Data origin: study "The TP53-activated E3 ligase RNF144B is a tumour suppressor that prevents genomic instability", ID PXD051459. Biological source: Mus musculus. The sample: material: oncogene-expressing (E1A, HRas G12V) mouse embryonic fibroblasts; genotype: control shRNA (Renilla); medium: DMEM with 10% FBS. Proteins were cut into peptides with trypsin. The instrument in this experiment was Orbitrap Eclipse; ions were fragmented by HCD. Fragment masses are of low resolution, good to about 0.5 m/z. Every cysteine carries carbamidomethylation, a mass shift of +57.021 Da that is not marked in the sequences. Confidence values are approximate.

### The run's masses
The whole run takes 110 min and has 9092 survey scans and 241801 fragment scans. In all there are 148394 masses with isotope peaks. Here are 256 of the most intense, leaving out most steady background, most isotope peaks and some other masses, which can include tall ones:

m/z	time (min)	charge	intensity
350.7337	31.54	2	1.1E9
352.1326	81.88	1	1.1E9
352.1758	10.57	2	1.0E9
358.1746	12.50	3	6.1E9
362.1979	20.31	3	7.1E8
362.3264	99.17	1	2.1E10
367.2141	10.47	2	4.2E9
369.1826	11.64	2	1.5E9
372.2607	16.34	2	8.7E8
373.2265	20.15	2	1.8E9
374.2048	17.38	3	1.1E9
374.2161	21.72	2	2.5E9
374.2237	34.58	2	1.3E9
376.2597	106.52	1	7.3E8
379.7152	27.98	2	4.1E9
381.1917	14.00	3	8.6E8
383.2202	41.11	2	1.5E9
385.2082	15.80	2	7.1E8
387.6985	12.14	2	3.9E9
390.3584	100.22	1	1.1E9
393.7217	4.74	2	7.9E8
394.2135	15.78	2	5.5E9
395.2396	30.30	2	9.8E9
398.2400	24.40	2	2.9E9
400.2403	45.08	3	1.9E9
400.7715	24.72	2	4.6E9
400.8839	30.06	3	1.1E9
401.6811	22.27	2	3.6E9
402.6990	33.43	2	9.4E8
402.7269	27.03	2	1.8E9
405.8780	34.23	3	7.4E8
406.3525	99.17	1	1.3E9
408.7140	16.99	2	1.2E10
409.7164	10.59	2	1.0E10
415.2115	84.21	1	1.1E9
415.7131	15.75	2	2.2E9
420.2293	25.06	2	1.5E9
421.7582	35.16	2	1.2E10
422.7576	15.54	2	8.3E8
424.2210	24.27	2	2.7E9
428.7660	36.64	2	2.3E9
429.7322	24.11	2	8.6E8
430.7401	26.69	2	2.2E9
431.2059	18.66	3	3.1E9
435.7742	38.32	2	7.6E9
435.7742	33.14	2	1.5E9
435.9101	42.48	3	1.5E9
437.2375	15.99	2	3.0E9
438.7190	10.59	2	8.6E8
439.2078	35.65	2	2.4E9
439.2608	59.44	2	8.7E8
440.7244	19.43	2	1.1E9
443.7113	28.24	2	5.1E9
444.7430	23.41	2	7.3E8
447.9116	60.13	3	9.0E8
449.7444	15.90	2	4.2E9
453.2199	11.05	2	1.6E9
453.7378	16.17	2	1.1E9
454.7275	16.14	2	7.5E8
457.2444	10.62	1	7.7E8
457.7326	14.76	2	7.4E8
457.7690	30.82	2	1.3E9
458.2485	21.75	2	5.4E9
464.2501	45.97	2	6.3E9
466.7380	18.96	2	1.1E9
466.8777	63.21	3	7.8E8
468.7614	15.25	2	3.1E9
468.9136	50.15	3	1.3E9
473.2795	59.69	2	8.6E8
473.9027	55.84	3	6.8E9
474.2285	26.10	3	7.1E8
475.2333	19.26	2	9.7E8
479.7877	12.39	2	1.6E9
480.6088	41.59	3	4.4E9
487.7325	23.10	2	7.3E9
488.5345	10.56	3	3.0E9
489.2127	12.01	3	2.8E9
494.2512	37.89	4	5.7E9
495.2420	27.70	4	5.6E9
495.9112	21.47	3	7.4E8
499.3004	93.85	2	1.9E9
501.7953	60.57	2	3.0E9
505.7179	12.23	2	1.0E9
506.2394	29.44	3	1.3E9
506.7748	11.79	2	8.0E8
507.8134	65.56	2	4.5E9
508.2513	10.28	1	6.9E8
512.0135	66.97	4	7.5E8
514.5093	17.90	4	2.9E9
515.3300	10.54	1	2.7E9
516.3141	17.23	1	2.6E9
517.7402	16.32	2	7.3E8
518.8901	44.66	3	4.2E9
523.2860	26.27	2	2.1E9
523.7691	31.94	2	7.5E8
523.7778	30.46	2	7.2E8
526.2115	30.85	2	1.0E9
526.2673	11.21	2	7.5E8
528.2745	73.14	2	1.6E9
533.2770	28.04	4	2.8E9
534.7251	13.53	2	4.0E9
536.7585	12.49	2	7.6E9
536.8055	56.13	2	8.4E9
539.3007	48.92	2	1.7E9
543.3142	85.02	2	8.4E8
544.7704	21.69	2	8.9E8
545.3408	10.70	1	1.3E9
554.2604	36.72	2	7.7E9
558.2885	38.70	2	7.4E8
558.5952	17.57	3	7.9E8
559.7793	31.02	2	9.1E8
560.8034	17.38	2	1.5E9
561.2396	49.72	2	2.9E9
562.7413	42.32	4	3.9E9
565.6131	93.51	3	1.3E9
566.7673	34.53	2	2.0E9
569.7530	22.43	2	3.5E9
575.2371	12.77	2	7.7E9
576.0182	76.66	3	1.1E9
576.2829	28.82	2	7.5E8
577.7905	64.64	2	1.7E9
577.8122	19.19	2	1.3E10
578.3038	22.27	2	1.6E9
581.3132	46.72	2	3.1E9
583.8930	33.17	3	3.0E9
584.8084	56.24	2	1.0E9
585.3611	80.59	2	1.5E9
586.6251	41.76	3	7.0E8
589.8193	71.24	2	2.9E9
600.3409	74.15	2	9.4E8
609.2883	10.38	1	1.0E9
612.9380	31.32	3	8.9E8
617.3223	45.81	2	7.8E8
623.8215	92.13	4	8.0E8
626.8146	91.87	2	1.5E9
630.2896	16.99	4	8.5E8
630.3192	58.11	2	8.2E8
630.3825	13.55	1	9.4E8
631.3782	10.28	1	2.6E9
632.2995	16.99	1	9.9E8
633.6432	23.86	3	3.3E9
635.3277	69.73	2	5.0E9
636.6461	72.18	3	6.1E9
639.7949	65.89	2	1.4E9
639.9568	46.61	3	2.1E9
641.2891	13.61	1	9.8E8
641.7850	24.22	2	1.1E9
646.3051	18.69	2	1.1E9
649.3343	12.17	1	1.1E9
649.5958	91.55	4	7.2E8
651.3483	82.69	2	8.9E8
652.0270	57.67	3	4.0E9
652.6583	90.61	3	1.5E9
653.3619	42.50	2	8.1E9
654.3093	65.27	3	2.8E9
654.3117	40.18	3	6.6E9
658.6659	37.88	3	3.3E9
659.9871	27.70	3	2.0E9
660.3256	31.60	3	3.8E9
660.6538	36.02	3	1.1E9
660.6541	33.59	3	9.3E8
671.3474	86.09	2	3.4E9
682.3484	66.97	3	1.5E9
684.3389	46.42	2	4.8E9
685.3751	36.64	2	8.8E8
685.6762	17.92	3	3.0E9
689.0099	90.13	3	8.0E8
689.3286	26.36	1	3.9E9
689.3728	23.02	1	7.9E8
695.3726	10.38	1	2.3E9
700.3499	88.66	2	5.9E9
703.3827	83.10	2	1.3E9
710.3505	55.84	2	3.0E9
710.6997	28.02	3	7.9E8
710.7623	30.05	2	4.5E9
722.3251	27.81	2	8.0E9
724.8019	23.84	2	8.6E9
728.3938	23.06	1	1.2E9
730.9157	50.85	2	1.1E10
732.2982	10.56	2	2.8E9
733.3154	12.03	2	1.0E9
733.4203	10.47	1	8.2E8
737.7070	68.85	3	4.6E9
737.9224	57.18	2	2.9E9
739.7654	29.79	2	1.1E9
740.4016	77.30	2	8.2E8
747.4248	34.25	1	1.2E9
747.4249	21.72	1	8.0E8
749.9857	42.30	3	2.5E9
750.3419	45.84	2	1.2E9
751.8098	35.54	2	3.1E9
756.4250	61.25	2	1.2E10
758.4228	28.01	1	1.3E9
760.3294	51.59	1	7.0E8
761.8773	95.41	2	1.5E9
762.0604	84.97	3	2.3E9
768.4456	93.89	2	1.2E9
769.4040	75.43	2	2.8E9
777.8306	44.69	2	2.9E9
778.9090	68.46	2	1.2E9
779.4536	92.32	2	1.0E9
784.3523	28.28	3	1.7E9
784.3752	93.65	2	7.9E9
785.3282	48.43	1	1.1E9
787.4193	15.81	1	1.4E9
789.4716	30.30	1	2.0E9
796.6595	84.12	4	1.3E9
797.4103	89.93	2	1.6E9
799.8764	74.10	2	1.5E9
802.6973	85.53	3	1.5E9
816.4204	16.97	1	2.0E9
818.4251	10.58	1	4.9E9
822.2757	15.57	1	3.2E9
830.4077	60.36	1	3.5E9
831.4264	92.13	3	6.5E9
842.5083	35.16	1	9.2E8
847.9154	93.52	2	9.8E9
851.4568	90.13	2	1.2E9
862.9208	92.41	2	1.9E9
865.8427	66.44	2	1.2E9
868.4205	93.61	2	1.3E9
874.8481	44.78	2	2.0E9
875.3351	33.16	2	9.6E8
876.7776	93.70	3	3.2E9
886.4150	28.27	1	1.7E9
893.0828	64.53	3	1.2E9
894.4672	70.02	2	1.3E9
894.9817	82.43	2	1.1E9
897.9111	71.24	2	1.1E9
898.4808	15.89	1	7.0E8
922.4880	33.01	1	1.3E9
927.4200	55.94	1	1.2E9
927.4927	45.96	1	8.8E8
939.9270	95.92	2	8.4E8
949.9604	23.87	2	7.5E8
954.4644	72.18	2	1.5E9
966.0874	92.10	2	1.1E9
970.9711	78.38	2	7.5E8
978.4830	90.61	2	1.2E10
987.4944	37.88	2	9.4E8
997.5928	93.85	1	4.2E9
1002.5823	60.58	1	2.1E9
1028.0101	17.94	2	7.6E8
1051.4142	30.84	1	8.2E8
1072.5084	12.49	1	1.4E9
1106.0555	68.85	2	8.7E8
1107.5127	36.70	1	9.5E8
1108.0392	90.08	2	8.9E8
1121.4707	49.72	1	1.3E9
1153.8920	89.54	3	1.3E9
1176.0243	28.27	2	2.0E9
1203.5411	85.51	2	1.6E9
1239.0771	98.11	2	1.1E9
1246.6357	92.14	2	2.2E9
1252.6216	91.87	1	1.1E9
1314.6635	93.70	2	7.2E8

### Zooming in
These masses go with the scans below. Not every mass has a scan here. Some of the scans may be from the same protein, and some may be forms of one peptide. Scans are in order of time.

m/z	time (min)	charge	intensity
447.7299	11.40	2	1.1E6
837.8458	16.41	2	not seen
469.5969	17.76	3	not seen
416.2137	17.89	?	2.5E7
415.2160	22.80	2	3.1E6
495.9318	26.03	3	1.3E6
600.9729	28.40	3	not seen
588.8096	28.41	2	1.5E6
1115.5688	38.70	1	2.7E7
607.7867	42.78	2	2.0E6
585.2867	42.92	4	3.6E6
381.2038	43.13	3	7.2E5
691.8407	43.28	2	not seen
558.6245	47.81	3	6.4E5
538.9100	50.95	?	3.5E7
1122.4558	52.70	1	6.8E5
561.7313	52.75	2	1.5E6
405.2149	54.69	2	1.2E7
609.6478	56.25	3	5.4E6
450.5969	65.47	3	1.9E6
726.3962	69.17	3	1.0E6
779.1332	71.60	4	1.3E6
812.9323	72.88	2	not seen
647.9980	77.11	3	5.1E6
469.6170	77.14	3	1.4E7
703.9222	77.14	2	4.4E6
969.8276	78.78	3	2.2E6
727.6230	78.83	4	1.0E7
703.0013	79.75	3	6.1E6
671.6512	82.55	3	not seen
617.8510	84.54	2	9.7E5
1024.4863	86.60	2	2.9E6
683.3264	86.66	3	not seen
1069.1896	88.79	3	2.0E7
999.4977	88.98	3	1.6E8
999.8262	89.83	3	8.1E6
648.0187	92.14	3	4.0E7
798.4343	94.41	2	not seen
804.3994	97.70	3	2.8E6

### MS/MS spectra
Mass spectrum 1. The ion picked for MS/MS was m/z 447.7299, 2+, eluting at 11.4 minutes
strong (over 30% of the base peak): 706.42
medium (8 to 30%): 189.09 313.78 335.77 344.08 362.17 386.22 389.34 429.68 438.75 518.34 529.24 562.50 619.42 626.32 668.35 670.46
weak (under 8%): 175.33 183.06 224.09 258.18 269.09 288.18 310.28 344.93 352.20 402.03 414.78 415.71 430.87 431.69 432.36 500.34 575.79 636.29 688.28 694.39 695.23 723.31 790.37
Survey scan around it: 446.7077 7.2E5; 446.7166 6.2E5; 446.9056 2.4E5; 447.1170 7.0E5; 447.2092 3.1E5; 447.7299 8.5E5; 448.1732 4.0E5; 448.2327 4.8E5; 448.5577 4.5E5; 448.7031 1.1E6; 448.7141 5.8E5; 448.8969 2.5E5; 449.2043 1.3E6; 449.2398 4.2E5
Fragment ions: b2 189.09; b3-H2O 258.18; y2 288.18; y5++ 310.28; y3 389.34; p-H2O++ 438.75; y4-H2O 500.34; y4 518.34; y5 619.42; y6 706.42; y7-NH3 790.37
Possible identities: {"STSTETLR": "99%"}

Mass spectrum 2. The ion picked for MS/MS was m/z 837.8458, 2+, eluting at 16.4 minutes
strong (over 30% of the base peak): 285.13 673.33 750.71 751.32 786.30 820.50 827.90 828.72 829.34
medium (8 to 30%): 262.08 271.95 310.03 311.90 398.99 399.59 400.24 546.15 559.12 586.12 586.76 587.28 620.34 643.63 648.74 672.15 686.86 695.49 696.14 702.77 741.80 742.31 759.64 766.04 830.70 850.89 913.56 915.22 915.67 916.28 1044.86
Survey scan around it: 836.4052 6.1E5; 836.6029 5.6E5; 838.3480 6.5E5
Fragment ions: y2 262.08; b3 285.13; y3 398.99; a5 546.15; y4 559.12; y5 673.33; b7-H2O 742.31; y6 786.30; p-H2O++ 828.72; y7 915.22
Possible identities: {"GVQCEGEEINCHDK": "99%"}

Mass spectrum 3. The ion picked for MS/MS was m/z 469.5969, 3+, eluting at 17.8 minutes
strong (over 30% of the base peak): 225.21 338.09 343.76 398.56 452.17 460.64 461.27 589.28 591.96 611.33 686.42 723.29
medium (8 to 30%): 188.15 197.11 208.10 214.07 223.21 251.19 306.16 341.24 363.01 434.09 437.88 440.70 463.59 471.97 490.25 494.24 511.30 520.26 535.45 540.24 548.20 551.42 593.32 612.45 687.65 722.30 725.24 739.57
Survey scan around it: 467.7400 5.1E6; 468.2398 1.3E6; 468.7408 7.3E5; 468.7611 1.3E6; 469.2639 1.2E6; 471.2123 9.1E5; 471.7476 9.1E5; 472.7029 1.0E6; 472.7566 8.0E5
Fragment ions: a2 197.11; b2 225.21; b3 338.09; y6++ 343.76; y12+++ 440.70; y4 490.25; b5 494.24; y10++ 535.45; y5 589.28; y11++ 591.96; b6 593.32; y6 686.42
Possible identities: {"SHLVGVKPVEADR": "99%"}

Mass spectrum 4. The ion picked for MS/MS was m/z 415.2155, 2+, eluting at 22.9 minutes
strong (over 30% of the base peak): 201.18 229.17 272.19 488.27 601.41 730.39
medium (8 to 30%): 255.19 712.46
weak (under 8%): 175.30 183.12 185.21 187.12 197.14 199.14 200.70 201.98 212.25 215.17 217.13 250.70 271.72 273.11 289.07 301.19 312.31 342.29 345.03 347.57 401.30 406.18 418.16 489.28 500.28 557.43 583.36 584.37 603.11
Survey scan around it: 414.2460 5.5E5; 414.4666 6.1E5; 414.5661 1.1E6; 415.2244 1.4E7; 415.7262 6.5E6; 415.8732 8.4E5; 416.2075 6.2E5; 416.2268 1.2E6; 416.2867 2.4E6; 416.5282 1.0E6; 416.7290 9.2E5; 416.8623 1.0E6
Fragment ions: a2 201.18; b2 229.17; y2-NH3 255.19; y2 272.19; b3-H2O 312.31; y4 500.28; y5-H2O 583.36; y5 601.41; y6-H2O 712.46; y6 730.39
Possible identities: {"VETPMPR": "98%"}

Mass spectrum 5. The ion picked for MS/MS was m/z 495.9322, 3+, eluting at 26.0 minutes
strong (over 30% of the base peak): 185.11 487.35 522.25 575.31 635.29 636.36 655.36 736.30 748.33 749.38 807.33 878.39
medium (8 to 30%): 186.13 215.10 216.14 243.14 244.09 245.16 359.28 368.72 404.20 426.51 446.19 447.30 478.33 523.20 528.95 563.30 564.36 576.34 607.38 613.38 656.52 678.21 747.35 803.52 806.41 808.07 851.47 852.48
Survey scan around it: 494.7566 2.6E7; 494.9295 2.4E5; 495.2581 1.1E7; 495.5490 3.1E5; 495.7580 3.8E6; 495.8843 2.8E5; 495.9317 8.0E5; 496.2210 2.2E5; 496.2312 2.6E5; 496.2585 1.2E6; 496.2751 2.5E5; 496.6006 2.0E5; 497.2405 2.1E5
Fragment ions: y2-NH3 243.14; b3 359.28; y8++ 426.51; b4 522.25; b4 13C 523.20; b5 635.29; y6 655.36; y8 851.47
Possible identities: {"RDSYLPVGSHNLK": "65%"}

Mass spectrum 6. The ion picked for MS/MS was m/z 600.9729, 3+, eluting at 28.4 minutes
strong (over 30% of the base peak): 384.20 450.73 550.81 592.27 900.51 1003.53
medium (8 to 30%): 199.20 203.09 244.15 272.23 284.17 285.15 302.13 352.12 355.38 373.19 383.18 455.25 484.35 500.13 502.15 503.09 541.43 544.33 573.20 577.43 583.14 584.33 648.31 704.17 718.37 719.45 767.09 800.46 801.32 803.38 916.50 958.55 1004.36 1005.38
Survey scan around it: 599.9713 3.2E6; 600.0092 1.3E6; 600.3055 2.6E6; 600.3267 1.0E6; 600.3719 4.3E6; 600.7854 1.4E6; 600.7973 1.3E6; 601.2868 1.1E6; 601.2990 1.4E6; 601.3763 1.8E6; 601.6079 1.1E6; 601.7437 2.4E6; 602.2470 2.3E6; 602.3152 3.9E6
Fragment ions: none
Possible identities: not identified

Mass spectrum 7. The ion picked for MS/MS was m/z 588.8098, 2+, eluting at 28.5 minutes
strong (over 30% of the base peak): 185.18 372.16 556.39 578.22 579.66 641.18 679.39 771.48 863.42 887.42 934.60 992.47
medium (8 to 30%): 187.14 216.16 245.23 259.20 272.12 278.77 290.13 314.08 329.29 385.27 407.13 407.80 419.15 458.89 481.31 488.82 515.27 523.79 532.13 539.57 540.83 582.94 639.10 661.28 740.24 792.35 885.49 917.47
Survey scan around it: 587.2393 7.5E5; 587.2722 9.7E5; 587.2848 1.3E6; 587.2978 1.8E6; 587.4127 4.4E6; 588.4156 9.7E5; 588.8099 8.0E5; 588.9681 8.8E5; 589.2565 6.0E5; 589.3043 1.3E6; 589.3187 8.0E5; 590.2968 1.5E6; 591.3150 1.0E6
Fragment ions: b2 185.18; y5++ 290.13; b3 314.08; y3-H2O 372.16; b4 385.27; y5 578.22; p-H2O++ 579.66; y6-H2O 661.28; y6 679.39; y7 792.35; y8 863.42; y9 992.47
Possible identities: {"LAEALTTSQN[Deamidated]K": "85%", "LAEALTTSQ[Deamidated]NK": "15%"}
Too few site-determining ions to place the modification firmly.

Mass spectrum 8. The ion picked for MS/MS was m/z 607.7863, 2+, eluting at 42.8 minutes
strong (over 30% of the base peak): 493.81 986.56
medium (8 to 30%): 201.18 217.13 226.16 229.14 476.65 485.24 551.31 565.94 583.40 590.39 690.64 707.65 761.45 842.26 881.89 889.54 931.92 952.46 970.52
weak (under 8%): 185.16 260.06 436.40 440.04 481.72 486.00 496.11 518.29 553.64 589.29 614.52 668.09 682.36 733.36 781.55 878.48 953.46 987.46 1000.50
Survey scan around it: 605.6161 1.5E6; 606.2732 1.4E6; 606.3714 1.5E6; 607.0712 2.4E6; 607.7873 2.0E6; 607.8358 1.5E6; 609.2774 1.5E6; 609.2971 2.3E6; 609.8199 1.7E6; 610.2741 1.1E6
Fragment ions: a2 217.13; y4 496.11; y9++ 551.31; y5 583.40; b5-H2O 614.52; y6 682.36; y7 842.26; y8-H2O 952.46; y8 970.52
Possible identities: {"LMQCVSSFSR": "99%"}

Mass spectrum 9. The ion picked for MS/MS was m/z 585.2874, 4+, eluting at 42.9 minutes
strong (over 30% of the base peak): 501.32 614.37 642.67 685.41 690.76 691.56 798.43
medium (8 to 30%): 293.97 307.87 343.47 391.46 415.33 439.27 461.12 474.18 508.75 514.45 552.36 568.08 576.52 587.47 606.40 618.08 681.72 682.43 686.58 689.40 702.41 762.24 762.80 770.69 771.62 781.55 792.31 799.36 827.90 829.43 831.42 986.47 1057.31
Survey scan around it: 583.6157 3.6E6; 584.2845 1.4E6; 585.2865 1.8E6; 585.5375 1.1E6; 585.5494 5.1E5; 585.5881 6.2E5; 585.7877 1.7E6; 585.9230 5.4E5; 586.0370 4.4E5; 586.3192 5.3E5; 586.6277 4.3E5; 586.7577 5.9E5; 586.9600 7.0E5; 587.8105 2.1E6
Fragment ions: b5++ 307.87; b6++ 343.47; y3 439.27; y11+++ 461.12; b4 501.32; y12+++ 514.45; y4 552.36; b5 614.37; y10++ or b11++ 642.67; b6 685.41; b6 13C 686.58; y5 689.40; y11++ 690.76; b12-H2O++ 702.41; b7-NH3 781.55; b7 798.43; b7 13C 799.36
Possible identities: {"DRTQIAICPN[Deamidated]NHEVHIYEK": "50%", "DRTQIAICPNN[Deamidated]HEVHIYEK": "40%"}
Too few site-determining ions to place the modification firmly.

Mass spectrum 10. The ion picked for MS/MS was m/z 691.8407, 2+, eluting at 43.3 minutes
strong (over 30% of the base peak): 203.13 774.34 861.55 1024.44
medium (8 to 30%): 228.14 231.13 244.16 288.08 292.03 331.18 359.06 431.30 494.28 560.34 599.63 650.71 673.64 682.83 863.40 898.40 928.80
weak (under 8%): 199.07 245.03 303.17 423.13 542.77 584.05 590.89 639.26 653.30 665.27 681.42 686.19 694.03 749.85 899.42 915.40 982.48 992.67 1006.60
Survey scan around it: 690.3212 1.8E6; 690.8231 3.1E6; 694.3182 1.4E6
Fragment ions: a2 203.13; b2 231.13; b3 288.08; y2 303.17; a4 331.18; b4 359.06; y4 431.30; a5 494.28; y5 560.34; y6 673.64; p-H2O++ 682.83; y7 774.34; y8 861.55; y9-H2O 1006.60; y9 1024.44
Possible identities: {"MVGAYSTLEGAQR": "99%"}

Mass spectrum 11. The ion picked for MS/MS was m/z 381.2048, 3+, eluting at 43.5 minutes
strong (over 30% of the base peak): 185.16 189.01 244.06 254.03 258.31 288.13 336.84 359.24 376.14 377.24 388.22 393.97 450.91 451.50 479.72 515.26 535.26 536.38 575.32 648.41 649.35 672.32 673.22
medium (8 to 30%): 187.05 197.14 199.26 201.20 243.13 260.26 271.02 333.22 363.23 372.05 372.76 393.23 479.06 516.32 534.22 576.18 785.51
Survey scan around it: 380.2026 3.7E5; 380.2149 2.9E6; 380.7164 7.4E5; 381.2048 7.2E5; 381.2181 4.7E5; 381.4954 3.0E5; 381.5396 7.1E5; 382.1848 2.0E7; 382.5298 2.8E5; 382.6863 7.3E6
Fragment ions: b2 185.16; y2 244.06; y6++ 336.84; y4 388.22; y7++ 393.23; y8++ 450.91; y9++ 479.72; y10++ 515.26; y5 535.26; y5 13C 536.38; y6 672.32; y7 785.51
Possible identities: {"LAGN[Deamidated]LHFSGPK": "95%"}

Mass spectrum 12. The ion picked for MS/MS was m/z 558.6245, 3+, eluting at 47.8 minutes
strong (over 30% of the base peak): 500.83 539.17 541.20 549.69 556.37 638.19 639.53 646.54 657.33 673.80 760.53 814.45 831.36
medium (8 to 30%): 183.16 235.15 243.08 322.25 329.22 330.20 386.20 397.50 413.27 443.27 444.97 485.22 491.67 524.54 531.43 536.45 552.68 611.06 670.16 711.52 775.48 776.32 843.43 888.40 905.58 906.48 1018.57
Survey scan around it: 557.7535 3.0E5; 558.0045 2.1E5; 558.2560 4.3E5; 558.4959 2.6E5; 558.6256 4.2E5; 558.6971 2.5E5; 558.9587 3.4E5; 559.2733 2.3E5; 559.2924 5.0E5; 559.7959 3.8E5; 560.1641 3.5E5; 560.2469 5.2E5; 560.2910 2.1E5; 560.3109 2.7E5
Fragment ions: b4++ 243.08; b6++ or y3-H2O 329.22; b3 386.20; b7-H2O++ 413.27; y4-NH3 443.27; b4 485.22; y5 531.43; p-H2O+++ 552.68; b5 556.37; b6 657.33; y7 760.53; y8 831.36; b7 843.43
Possible identities: {"RTQVATWANDALEAK": "99%"}

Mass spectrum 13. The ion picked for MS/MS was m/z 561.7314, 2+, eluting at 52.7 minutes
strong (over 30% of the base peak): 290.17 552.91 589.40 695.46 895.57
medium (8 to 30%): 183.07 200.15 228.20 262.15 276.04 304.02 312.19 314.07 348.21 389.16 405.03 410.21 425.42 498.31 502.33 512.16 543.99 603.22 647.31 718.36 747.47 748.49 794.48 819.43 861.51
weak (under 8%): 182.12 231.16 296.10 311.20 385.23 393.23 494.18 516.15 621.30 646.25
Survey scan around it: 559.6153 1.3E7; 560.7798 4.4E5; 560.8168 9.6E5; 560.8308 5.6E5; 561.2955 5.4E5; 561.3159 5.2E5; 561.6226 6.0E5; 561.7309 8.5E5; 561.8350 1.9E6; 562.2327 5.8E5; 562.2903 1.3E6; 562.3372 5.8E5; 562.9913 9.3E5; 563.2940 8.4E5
Fragment ions: a3 262.15; b3 290.17; y2 or y5++ 304.02; b5-H2O 498.31; y4-H2O 502.33; b5 516.15; p-H2O++ 552.91; b6 603.22; b7 718.36; b8 819.43
Possible identities: {"SDSPESDTER": "98%"}

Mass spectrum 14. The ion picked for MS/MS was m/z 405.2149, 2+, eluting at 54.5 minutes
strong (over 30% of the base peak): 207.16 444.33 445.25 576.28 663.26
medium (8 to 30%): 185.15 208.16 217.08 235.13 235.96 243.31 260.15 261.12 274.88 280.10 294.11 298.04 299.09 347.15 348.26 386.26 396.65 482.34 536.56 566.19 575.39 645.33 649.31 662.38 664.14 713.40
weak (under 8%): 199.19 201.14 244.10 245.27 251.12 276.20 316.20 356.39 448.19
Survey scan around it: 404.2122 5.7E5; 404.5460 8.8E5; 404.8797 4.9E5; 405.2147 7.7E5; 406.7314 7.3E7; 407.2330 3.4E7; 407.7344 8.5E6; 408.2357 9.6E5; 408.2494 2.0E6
Fragment ions: a2 207.16; b2-H2O 217.08; b2 235.13; y2 260.15; y3 347.15; y4 444.33; b4-H2O 445.25; y5 575.39; b6-H2O or y6-NH3 645.33; y6 662.38; b6 663.26; b6 13C 664.14
Possible identities: {"FSMPSLK": "95%"}

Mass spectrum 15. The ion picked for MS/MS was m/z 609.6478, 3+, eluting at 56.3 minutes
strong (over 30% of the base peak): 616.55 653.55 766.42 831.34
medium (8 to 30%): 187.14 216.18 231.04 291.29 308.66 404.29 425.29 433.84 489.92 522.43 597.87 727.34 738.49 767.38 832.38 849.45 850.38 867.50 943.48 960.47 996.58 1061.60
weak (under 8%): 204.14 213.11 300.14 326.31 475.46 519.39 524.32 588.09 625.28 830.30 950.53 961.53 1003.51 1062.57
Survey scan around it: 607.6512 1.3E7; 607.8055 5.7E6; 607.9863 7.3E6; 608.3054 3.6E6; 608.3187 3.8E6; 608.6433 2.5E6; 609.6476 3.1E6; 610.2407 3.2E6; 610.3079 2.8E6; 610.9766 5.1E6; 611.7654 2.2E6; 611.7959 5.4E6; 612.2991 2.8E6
Fragment ions: y2-NH3 or b3-H2O++ 187.14; y2 204.14; y3 291.29; y6++ 308.66; y4 404.29; b8-H2O++ 489.92; y5 519.39; y10-H2O++ 522.43; y11++ 588.09; y6 616.55; a5 625.28; b5 653.55; y7-NH3 727.34; a6 738.49; b6 766.42; b6 13C 767.38; y8 831.34; y8 13C 832.38; b7-H2O 849.45; b7-H2O 13C 850.38; b7 867.50; y9-NH3 943.48; y9 960.47; y9 13C 961.53; b8 996.58; y10 1061.60; y10 13C 1062.57
Possible identities: {"RFSVYITESQPDLSGK": "99%"}

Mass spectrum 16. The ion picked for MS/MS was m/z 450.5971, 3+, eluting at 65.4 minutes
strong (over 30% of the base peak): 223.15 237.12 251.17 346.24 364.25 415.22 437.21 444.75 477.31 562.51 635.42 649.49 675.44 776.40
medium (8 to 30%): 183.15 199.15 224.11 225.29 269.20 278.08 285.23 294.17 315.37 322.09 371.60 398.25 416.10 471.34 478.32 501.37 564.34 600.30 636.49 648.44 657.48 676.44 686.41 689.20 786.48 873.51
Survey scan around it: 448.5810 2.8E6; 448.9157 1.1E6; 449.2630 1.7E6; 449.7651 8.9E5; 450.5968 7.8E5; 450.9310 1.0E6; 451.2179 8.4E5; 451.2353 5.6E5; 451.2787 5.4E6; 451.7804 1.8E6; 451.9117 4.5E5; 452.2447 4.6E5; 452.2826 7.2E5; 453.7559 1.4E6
Fragment ions: a2 223.15; b2 251.17; y2 278.08; b3-H2O 346.24; b3 364.25; y3-NH3 398.25; y3 415.22; y3 13C 416.10; y7++ 437.21; p-H2O+++ 444.75; b4 477.31; b4 13C 478.32; b6 or y5 675.44; y6 776.40; y7 873.51
Possible identities: {"HLLIPTLFHMK": "99%"}

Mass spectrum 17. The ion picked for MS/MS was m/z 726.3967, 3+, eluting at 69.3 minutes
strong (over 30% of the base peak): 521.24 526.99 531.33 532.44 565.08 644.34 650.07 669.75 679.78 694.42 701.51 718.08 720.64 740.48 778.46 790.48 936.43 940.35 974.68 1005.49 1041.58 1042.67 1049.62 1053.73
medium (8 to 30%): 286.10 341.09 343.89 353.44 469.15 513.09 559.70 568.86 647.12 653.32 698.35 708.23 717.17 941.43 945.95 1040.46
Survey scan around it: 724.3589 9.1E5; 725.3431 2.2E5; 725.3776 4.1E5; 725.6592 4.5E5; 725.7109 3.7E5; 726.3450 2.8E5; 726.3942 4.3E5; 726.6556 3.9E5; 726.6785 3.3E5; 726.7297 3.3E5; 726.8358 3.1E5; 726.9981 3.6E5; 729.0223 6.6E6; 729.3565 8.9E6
Fragment ions: b4 or b9++ 469.15; y4 531.33; y4 13C 532.44; y10++ 565.08; b11++ 568.86; y5 644.34; y12++ 650.07; y6 701.51; p-H2O+++ 720.64; b7 778.46; b9 936.43; y9 1041.58; y9 13C 1042.67; b10 1049.62
Possible identities: {"SRQPPLVTGISPNEGIPWTK": "99%"}

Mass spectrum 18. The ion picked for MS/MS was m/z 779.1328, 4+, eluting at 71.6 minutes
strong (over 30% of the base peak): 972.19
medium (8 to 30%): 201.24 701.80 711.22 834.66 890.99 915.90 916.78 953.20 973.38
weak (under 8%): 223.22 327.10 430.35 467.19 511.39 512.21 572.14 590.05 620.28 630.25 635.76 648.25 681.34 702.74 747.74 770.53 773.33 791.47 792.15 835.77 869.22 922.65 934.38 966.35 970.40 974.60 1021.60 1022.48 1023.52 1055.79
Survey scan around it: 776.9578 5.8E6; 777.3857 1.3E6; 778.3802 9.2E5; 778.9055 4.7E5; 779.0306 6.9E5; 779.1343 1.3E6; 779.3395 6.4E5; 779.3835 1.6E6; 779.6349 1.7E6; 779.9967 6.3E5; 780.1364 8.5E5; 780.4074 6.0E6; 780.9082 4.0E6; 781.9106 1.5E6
Fragment ions: b2 201.24; y3 430.35; y8++ 511.39; y5 681.34; y13++ 711.22; y15++ 834.66; y24+++ 890.99; y16++ 915.90; y7 922.65; y26+++ 953.20; y27+++ 972.19; y8 1021.60; y8 13C 1022.48
Possible identities: {"SLGGEGDRPSLTLYSCGGEGVVLQHNPWK": "90%"}

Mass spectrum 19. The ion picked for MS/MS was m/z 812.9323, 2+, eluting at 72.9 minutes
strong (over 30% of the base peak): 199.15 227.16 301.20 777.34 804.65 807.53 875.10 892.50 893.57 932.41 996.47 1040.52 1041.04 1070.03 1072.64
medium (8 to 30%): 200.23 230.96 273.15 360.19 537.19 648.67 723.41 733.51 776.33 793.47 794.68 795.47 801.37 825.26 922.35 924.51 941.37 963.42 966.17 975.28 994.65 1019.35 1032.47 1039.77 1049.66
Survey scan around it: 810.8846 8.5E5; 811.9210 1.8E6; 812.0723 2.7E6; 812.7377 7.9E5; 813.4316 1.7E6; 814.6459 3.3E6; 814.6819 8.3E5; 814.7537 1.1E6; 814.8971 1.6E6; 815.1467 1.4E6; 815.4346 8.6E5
Fragment ions: a2 199.15; b2 227.16; y4 537.19; b6 733.51; y6-NH3 776.33; y6 793.47; y7 892.50
Possible identities: {"IITEEFVQQNYLK": "90%"}

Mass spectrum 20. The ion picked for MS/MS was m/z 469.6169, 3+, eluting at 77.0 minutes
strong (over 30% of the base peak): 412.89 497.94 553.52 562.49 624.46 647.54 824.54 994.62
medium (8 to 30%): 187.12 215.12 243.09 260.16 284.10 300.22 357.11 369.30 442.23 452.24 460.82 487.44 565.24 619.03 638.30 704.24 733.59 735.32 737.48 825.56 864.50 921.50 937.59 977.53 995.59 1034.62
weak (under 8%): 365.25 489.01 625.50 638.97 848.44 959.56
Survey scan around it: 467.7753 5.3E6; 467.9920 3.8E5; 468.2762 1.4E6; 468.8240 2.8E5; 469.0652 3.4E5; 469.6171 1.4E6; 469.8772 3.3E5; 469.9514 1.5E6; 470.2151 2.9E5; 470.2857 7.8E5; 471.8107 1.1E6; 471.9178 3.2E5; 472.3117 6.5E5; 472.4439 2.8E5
Fragment ions: y3++ 187.12; y2-NH3 243.09; y2 260.16; b3 284.10; y6++ 369.30; y7++ 412.89; y4 487.44; y9-H2O++ 489.01; y9++ 497.94; y10-H2O++ 553.52; y10++ 562.49; y11++ 619.03; y5 624.46; y5 13C 625.50; y12++ 647.54; y6 737.48; y7 824.54; y7 13C 825.56; y8 937.59; y9 994.62; y9 13C 995.59; b10 1034.62
Possible identities: {"LGIEGLSLHNILK": "99%"}

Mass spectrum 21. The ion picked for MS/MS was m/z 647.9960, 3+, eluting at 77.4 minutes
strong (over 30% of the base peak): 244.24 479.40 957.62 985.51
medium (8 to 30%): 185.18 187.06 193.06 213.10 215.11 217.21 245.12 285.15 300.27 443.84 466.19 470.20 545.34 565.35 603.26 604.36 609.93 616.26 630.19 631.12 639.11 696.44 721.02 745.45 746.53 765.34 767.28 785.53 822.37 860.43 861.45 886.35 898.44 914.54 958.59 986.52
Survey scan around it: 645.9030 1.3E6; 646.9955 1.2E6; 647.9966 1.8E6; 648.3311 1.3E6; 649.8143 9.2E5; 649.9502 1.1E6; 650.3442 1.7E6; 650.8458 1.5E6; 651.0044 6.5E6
Fragment ions: a2 193.06; y2 244.24; y9++ 479.40; y5 545.34; b5 604.36; y7 745.45; b6 767.28; y8 860.43; b16++ 898.44; b7 914.54; y9 957.62; y9 13C 958.59; b8 985.51; b8 13C 986.52
Possible identities: {"GYFVHYFAPDSLSTIPK": "99%"}

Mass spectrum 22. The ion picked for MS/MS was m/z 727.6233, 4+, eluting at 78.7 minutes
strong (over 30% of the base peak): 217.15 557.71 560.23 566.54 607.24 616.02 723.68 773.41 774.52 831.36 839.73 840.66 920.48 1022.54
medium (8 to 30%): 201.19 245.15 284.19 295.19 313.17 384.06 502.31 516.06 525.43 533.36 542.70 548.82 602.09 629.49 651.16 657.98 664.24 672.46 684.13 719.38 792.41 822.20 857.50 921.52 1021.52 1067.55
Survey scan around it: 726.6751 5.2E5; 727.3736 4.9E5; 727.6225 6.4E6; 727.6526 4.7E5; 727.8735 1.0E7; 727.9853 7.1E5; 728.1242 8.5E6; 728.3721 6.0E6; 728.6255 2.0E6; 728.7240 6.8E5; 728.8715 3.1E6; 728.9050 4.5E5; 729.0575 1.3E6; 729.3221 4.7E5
Fragment ions: a2 217.15; b2 245.15; y2 284.19; b9++ 516.06; y4 525.43; y15+++ 560.23; b10++ 566.54; b11++ 616.02; b6 629.49; y5 672.46; y6 773.41; y15++ 839.73; y7 920.48; y7 13C 921.52; y8 1021.52
Possible identities: {"PFGTLLHTYTVPSQTGGETFTFQIHK": "99%"}

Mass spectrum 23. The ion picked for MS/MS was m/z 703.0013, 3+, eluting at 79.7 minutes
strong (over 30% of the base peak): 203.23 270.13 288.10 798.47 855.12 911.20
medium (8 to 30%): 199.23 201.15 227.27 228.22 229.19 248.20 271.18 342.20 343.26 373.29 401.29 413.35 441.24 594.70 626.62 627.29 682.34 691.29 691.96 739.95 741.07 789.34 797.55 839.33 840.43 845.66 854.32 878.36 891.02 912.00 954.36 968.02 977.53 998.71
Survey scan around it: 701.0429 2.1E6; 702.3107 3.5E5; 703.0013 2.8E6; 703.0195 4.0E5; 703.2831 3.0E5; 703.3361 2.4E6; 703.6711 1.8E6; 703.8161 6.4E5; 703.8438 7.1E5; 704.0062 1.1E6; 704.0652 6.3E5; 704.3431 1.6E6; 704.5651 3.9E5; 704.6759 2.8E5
Fragment ions: y6++ 342.20; y3 373.29; b16++ 627.29; b20++ 741.07; y8 797.55; y18++ 839.33; y9 854.32
Possible identities: {"GGGGGSGLHCAGNGGGGGGGPRVVR": "98%"}

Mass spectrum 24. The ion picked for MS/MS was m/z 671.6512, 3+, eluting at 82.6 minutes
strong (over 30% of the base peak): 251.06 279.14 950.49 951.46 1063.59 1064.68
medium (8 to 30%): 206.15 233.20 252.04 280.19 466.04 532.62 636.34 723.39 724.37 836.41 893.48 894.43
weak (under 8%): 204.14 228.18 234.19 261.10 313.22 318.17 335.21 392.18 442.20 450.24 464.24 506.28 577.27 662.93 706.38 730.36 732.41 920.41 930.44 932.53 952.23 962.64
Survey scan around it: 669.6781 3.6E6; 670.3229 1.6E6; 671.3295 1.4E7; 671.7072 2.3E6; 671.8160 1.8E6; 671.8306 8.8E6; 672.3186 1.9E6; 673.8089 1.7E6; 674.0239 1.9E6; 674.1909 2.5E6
Fragment ions: y3-NH3 318.17; y3 335.21; y4 450.24; y10++ or b9++ 532.62; y5 636.34; y6-NH3 706.38; y6 723.39; y7 836.41; y8 893.48; y8 13C 894.43; y9 950.49; y9 13C 951.46; y10 1063.59; y10 13C 1064.68
Possible identities: {"QQDDGKMFIGGLSWDTSK": "99%"}

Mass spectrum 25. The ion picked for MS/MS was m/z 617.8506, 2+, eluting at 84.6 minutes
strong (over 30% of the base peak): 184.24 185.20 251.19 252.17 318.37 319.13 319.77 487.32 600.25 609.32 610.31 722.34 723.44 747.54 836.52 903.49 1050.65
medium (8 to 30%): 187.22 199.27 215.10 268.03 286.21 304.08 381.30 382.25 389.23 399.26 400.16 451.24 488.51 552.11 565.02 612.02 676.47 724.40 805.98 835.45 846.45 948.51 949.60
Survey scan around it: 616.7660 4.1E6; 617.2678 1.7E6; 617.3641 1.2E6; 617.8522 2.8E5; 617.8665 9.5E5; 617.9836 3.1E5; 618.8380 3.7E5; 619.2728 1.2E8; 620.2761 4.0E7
Fragment ions: b2 185.20; y2-NH3 286.21; b4 389.23; y4 487.32; y4 13C 488.51; y5 600.25; y6 747.54; y7 846.45; y8 903.49; y9 1050.65
Possible identities: {"ALFGVFIPSQR": "98%"}

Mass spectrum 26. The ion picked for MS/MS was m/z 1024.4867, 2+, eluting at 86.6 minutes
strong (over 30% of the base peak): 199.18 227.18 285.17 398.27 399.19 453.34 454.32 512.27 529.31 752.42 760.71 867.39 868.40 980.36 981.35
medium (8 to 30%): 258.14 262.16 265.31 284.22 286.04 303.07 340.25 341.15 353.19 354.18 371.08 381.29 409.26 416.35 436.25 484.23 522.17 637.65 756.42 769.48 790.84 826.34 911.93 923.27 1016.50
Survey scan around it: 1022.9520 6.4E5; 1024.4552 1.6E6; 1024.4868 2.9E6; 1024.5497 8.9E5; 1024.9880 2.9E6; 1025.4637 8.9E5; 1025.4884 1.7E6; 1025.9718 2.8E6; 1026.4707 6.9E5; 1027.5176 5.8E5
Fragment ions: a2 199.18; b2 227.18; y2 262.16; b3 284.22; b4-NH3 381.29; b4 398.27; y3 409.26; b5-NH3 512.27; y4 522.17; b5 529.31; y6 752.42; y13++ 760.71; y14++ 826.34; y7 867.39; y8 980.36; y8 13C 981.35
Possible identities: {"LLGNMPENAQIDDDLFDK": "99%"}

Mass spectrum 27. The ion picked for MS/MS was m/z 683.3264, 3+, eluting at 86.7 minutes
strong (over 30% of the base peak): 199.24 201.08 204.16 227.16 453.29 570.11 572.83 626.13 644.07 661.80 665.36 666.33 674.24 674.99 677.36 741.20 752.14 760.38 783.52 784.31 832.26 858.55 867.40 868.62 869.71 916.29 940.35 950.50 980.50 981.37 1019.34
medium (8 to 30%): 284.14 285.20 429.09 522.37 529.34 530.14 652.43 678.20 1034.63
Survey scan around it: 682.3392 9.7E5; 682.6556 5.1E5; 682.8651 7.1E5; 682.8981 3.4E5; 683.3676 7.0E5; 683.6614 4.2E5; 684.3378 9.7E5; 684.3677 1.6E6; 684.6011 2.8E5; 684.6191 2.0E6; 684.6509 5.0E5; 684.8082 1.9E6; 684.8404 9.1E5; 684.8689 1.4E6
The same neutral mass as scan 26, in a different charge state and at about the same time. The peaks in common include that scan's b2, b3, b5, y4, y6, y7, y8 and y13++.
Fragment ions: a2 199.24; b2 227.16; b3 284.14; y4 522.37; b5 529.34; p-H2O+++ 677.36; y6 752.14; y13++ 760.38; y7 867.40; b9 940.35; y8 980.50; y8 13C 981.37
Possible identities: {"LLGNMPENAQIDDDLFDK": "99%"}

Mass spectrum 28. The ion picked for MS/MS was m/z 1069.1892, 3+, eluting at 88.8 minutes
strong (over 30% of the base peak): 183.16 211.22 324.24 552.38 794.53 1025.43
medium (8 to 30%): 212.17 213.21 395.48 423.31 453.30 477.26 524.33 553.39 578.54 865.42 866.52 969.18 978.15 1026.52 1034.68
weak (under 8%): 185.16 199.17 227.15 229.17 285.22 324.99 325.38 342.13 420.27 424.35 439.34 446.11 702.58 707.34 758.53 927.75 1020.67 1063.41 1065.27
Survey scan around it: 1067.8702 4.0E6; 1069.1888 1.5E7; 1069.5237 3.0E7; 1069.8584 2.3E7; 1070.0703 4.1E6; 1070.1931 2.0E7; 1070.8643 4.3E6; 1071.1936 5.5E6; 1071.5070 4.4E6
Fragment ions: y3++ 183.16; y6 578.54; b8 969.18; b19++ 1025.43; p-H2O+++ 1063.41
Possible identities: {"MQLYSSVCTHYPAGTPGPTAAAPPATAAAAFK": "45%"}

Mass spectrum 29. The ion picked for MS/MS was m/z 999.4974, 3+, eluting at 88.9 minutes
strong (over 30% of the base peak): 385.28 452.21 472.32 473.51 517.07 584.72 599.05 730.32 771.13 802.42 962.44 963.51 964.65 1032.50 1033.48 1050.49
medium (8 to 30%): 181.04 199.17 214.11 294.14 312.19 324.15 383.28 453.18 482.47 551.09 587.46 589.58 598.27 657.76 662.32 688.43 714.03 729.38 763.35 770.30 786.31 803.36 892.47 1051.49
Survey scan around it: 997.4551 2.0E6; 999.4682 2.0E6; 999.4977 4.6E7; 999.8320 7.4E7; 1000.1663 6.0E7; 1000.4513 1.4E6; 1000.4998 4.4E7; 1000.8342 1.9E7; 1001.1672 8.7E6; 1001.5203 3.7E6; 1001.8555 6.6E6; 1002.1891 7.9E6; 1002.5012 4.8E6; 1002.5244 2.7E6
Fragment ions: y5++ 294.14; b3 324.15; y3 385.28; b4 452.21; y4 472.32; b9++ 482.47; y5 587.46; b6 662.32; y6 688.43; b13++ 714.03; y13++ 729.38; b7 763.35; b14++ 770.30; y14++ 786.31; y7 802.42; y7 13C 803.36; b8 or y16++ 892.47; y8 962.44; b10-H2O 1032.50; b10-H2O 13C 1033.48; b10 1050.49; b10 13C 1051.49
Possible identities: {"ADHQPLTEASYVNLPTIALCNTDSPLR": "99%"}

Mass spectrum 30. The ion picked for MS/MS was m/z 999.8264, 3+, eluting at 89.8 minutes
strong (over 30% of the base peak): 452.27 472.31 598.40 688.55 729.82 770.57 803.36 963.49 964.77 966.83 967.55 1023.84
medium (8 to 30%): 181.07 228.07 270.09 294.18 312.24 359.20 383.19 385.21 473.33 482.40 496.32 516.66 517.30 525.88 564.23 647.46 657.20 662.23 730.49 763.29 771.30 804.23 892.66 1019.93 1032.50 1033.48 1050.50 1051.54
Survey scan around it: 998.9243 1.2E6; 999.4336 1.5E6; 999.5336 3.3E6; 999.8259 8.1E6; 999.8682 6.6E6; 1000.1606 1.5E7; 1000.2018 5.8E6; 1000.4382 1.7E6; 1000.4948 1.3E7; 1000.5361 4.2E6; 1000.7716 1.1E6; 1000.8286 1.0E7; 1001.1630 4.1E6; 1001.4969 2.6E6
Fragment ions: y5++ 294.18; y3 385.21; b4 452.27; y4 472.31; y4 13C 473.33; b9++ or y8++ 482.40; b10++ 525.88; b6 662.23; y6 688.55; y13++ 729.82; b7 763.29; b14++ 770.57; y7 803.36; y7 13C 804.23; y8 or b9 963.49; b10-H2O 1032.50; b10 1050.50; b10 13C 1051.54
Possible identities: {"ADHQPLTEASYVNLPTIALCN[Deamidated]TDSPLR": "40%"}

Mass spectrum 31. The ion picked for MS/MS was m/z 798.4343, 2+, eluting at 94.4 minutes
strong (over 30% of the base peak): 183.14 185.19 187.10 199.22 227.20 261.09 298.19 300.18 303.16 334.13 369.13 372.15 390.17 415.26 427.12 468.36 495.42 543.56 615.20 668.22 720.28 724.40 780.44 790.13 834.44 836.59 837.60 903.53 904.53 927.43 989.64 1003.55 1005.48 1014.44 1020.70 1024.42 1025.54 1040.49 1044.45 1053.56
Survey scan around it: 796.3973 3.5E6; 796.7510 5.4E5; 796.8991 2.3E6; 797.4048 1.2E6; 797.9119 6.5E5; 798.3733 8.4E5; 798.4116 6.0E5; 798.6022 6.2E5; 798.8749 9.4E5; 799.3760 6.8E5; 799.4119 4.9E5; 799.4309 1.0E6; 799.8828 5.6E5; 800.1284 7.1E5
Fragment ions: b2 187.10; b3 300.18; y9 927.43; b10 1053.56
Possible identities: {"EGLRRGLPSSSPSPR": "90%"}

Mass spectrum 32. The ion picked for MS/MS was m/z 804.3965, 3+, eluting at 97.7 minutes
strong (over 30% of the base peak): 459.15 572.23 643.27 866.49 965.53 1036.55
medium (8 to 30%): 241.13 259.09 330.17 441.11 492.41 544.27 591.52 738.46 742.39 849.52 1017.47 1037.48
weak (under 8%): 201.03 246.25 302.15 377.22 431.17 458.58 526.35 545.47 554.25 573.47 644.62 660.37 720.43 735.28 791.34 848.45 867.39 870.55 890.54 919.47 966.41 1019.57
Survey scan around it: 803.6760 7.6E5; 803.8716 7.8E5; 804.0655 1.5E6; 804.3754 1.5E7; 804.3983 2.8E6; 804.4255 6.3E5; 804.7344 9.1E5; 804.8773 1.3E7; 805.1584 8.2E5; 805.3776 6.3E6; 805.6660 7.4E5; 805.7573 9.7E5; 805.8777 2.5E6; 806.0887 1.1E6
Fragment ions: none
Possible identities: unidentified

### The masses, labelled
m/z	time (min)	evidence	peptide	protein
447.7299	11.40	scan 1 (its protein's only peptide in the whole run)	STSTETLR	Dalrd3 (rests on one peptide)
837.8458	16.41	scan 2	GVQCEGEEINCHDK	Ncapg
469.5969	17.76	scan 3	SHLVGVKPVEADR	Sec16a
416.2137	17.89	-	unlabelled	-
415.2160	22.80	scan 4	VETPMPR	Gins3
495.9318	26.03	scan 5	RDSYLPVGSHNLK (uncertain)	Pole, if the peptide is right
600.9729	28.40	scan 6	unlabelled	-
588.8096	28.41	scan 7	LAEALTTSQN[Deamidated]K (site uncertain)	ITIH4 of Bos taurus, a contaminant
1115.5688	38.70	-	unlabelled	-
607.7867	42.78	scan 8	LMQCVSSFSR	Exoc2
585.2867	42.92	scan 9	DRTQIAICPN[Deamidated]NHEVHIYEK (site uncertain)	Arpc1b
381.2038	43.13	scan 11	LAGN[Deamidated]LHFSGPK	Ahnak
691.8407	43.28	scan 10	MVGAYSTLEGAQR	Ecpas
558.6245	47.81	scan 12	RTQVATWANDALEAK	Rbm19
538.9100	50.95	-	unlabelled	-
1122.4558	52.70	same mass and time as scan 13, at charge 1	SDSPESDTER	Prpf40a
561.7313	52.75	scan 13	SDSPESDTER	Prpf40a
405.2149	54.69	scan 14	FSMPSLK	Ahnak
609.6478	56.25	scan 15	RFSVYITESQPDLSGK	Eif2b1
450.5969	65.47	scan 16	HLLIPTLFHMK	Ecpas
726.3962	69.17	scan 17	SRQPPLVTGISPNEGIPWTK	Exoc2
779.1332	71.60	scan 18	SLGGEGDRPSLTLYSCGGEGVVLQHNPWK	Gemin5
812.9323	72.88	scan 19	IITEEFVQQNYLK	Ndn
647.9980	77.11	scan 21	GYFVHYFAPDSLSTIPK	ITIH4 of Bos taurus, a contaminant
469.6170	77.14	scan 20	LGIEGLSLHNILK	Uggt1
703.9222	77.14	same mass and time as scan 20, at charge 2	LGIEGLSLHNILK	Uggt1
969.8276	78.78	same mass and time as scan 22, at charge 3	PFGTLLHTYTVPSQTGGETFTFQIHK	Hat1
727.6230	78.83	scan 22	PFGTLLHTYTVPSQTGGETFTFQIHK	Hat1
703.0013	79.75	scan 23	GGGGGSGLHCAGNGGGGGGGPRVVR	Snx27
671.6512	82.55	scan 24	QQDDGKMFIGGLSWDTSK	Hnrnpdl
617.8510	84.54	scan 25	ALFGVFIPSQR	Pole
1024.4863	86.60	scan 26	LLGNMPENAQIDDDLFDK	Ncapg
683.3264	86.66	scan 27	LLGNMPENAQIDDDLFDK	Ncapg
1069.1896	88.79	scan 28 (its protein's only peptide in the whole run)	MQLYSSVCTHYPAGTPGPTAAAPPATAAAAFK (only a guess)	Otud1, if the peptide is right (rests on one peptide)
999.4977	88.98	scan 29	ADHQPLTEASYVNLPTIALCNTDSPLR	Rpsa
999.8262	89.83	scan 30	ADHQPLTEASYVNLPTIALCN[Deamidated]TDSPLR (only a guess)	Rpsa, if the peptide is right
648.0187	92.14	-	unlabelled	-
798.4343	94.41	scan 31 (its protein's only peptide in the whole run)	EGLRRGLPSSSPSPR	Selenon (rests on one peptide)
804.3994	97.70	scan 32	unlabelled	-

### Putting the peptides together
- Scans 2, 26 and 27: 2 peptides of Non-SMC condensin I complex, subunit G (Ncapg, E9PWG6). These scans cover residues 125-142 and 662-675 of its 1004 residues.
- Scans 7 and 21: 2 peptides of Inter-alpha-trypsin inhibitor heavy chain H4 (ITIH4, Q3T052, Bos taurus), a common contaminant. These scans cover residues 199-209 and 258-274 of its 916 residues.
- Scans 8 and 17: 2 peptides of Exocyst complex component 2 (Exoc2, Q9D4H1). These scans cover residues 4-23 and 839-848 of its 924 residues.
- Scans 10 and 16: 2 peptides of Proteasome adapter and scaffold protein ECM29 (Ecpas, Q6PDI5). These scans cover residues 133-143 and 461-473 of its 1840 residues.
- Scans 11 and 14: 2 peptides of AHNAK nucleoprotein (Ahnak, E9Q616). These scans cover residues 1005-1011 and 5386-5396 of its 5656 residues.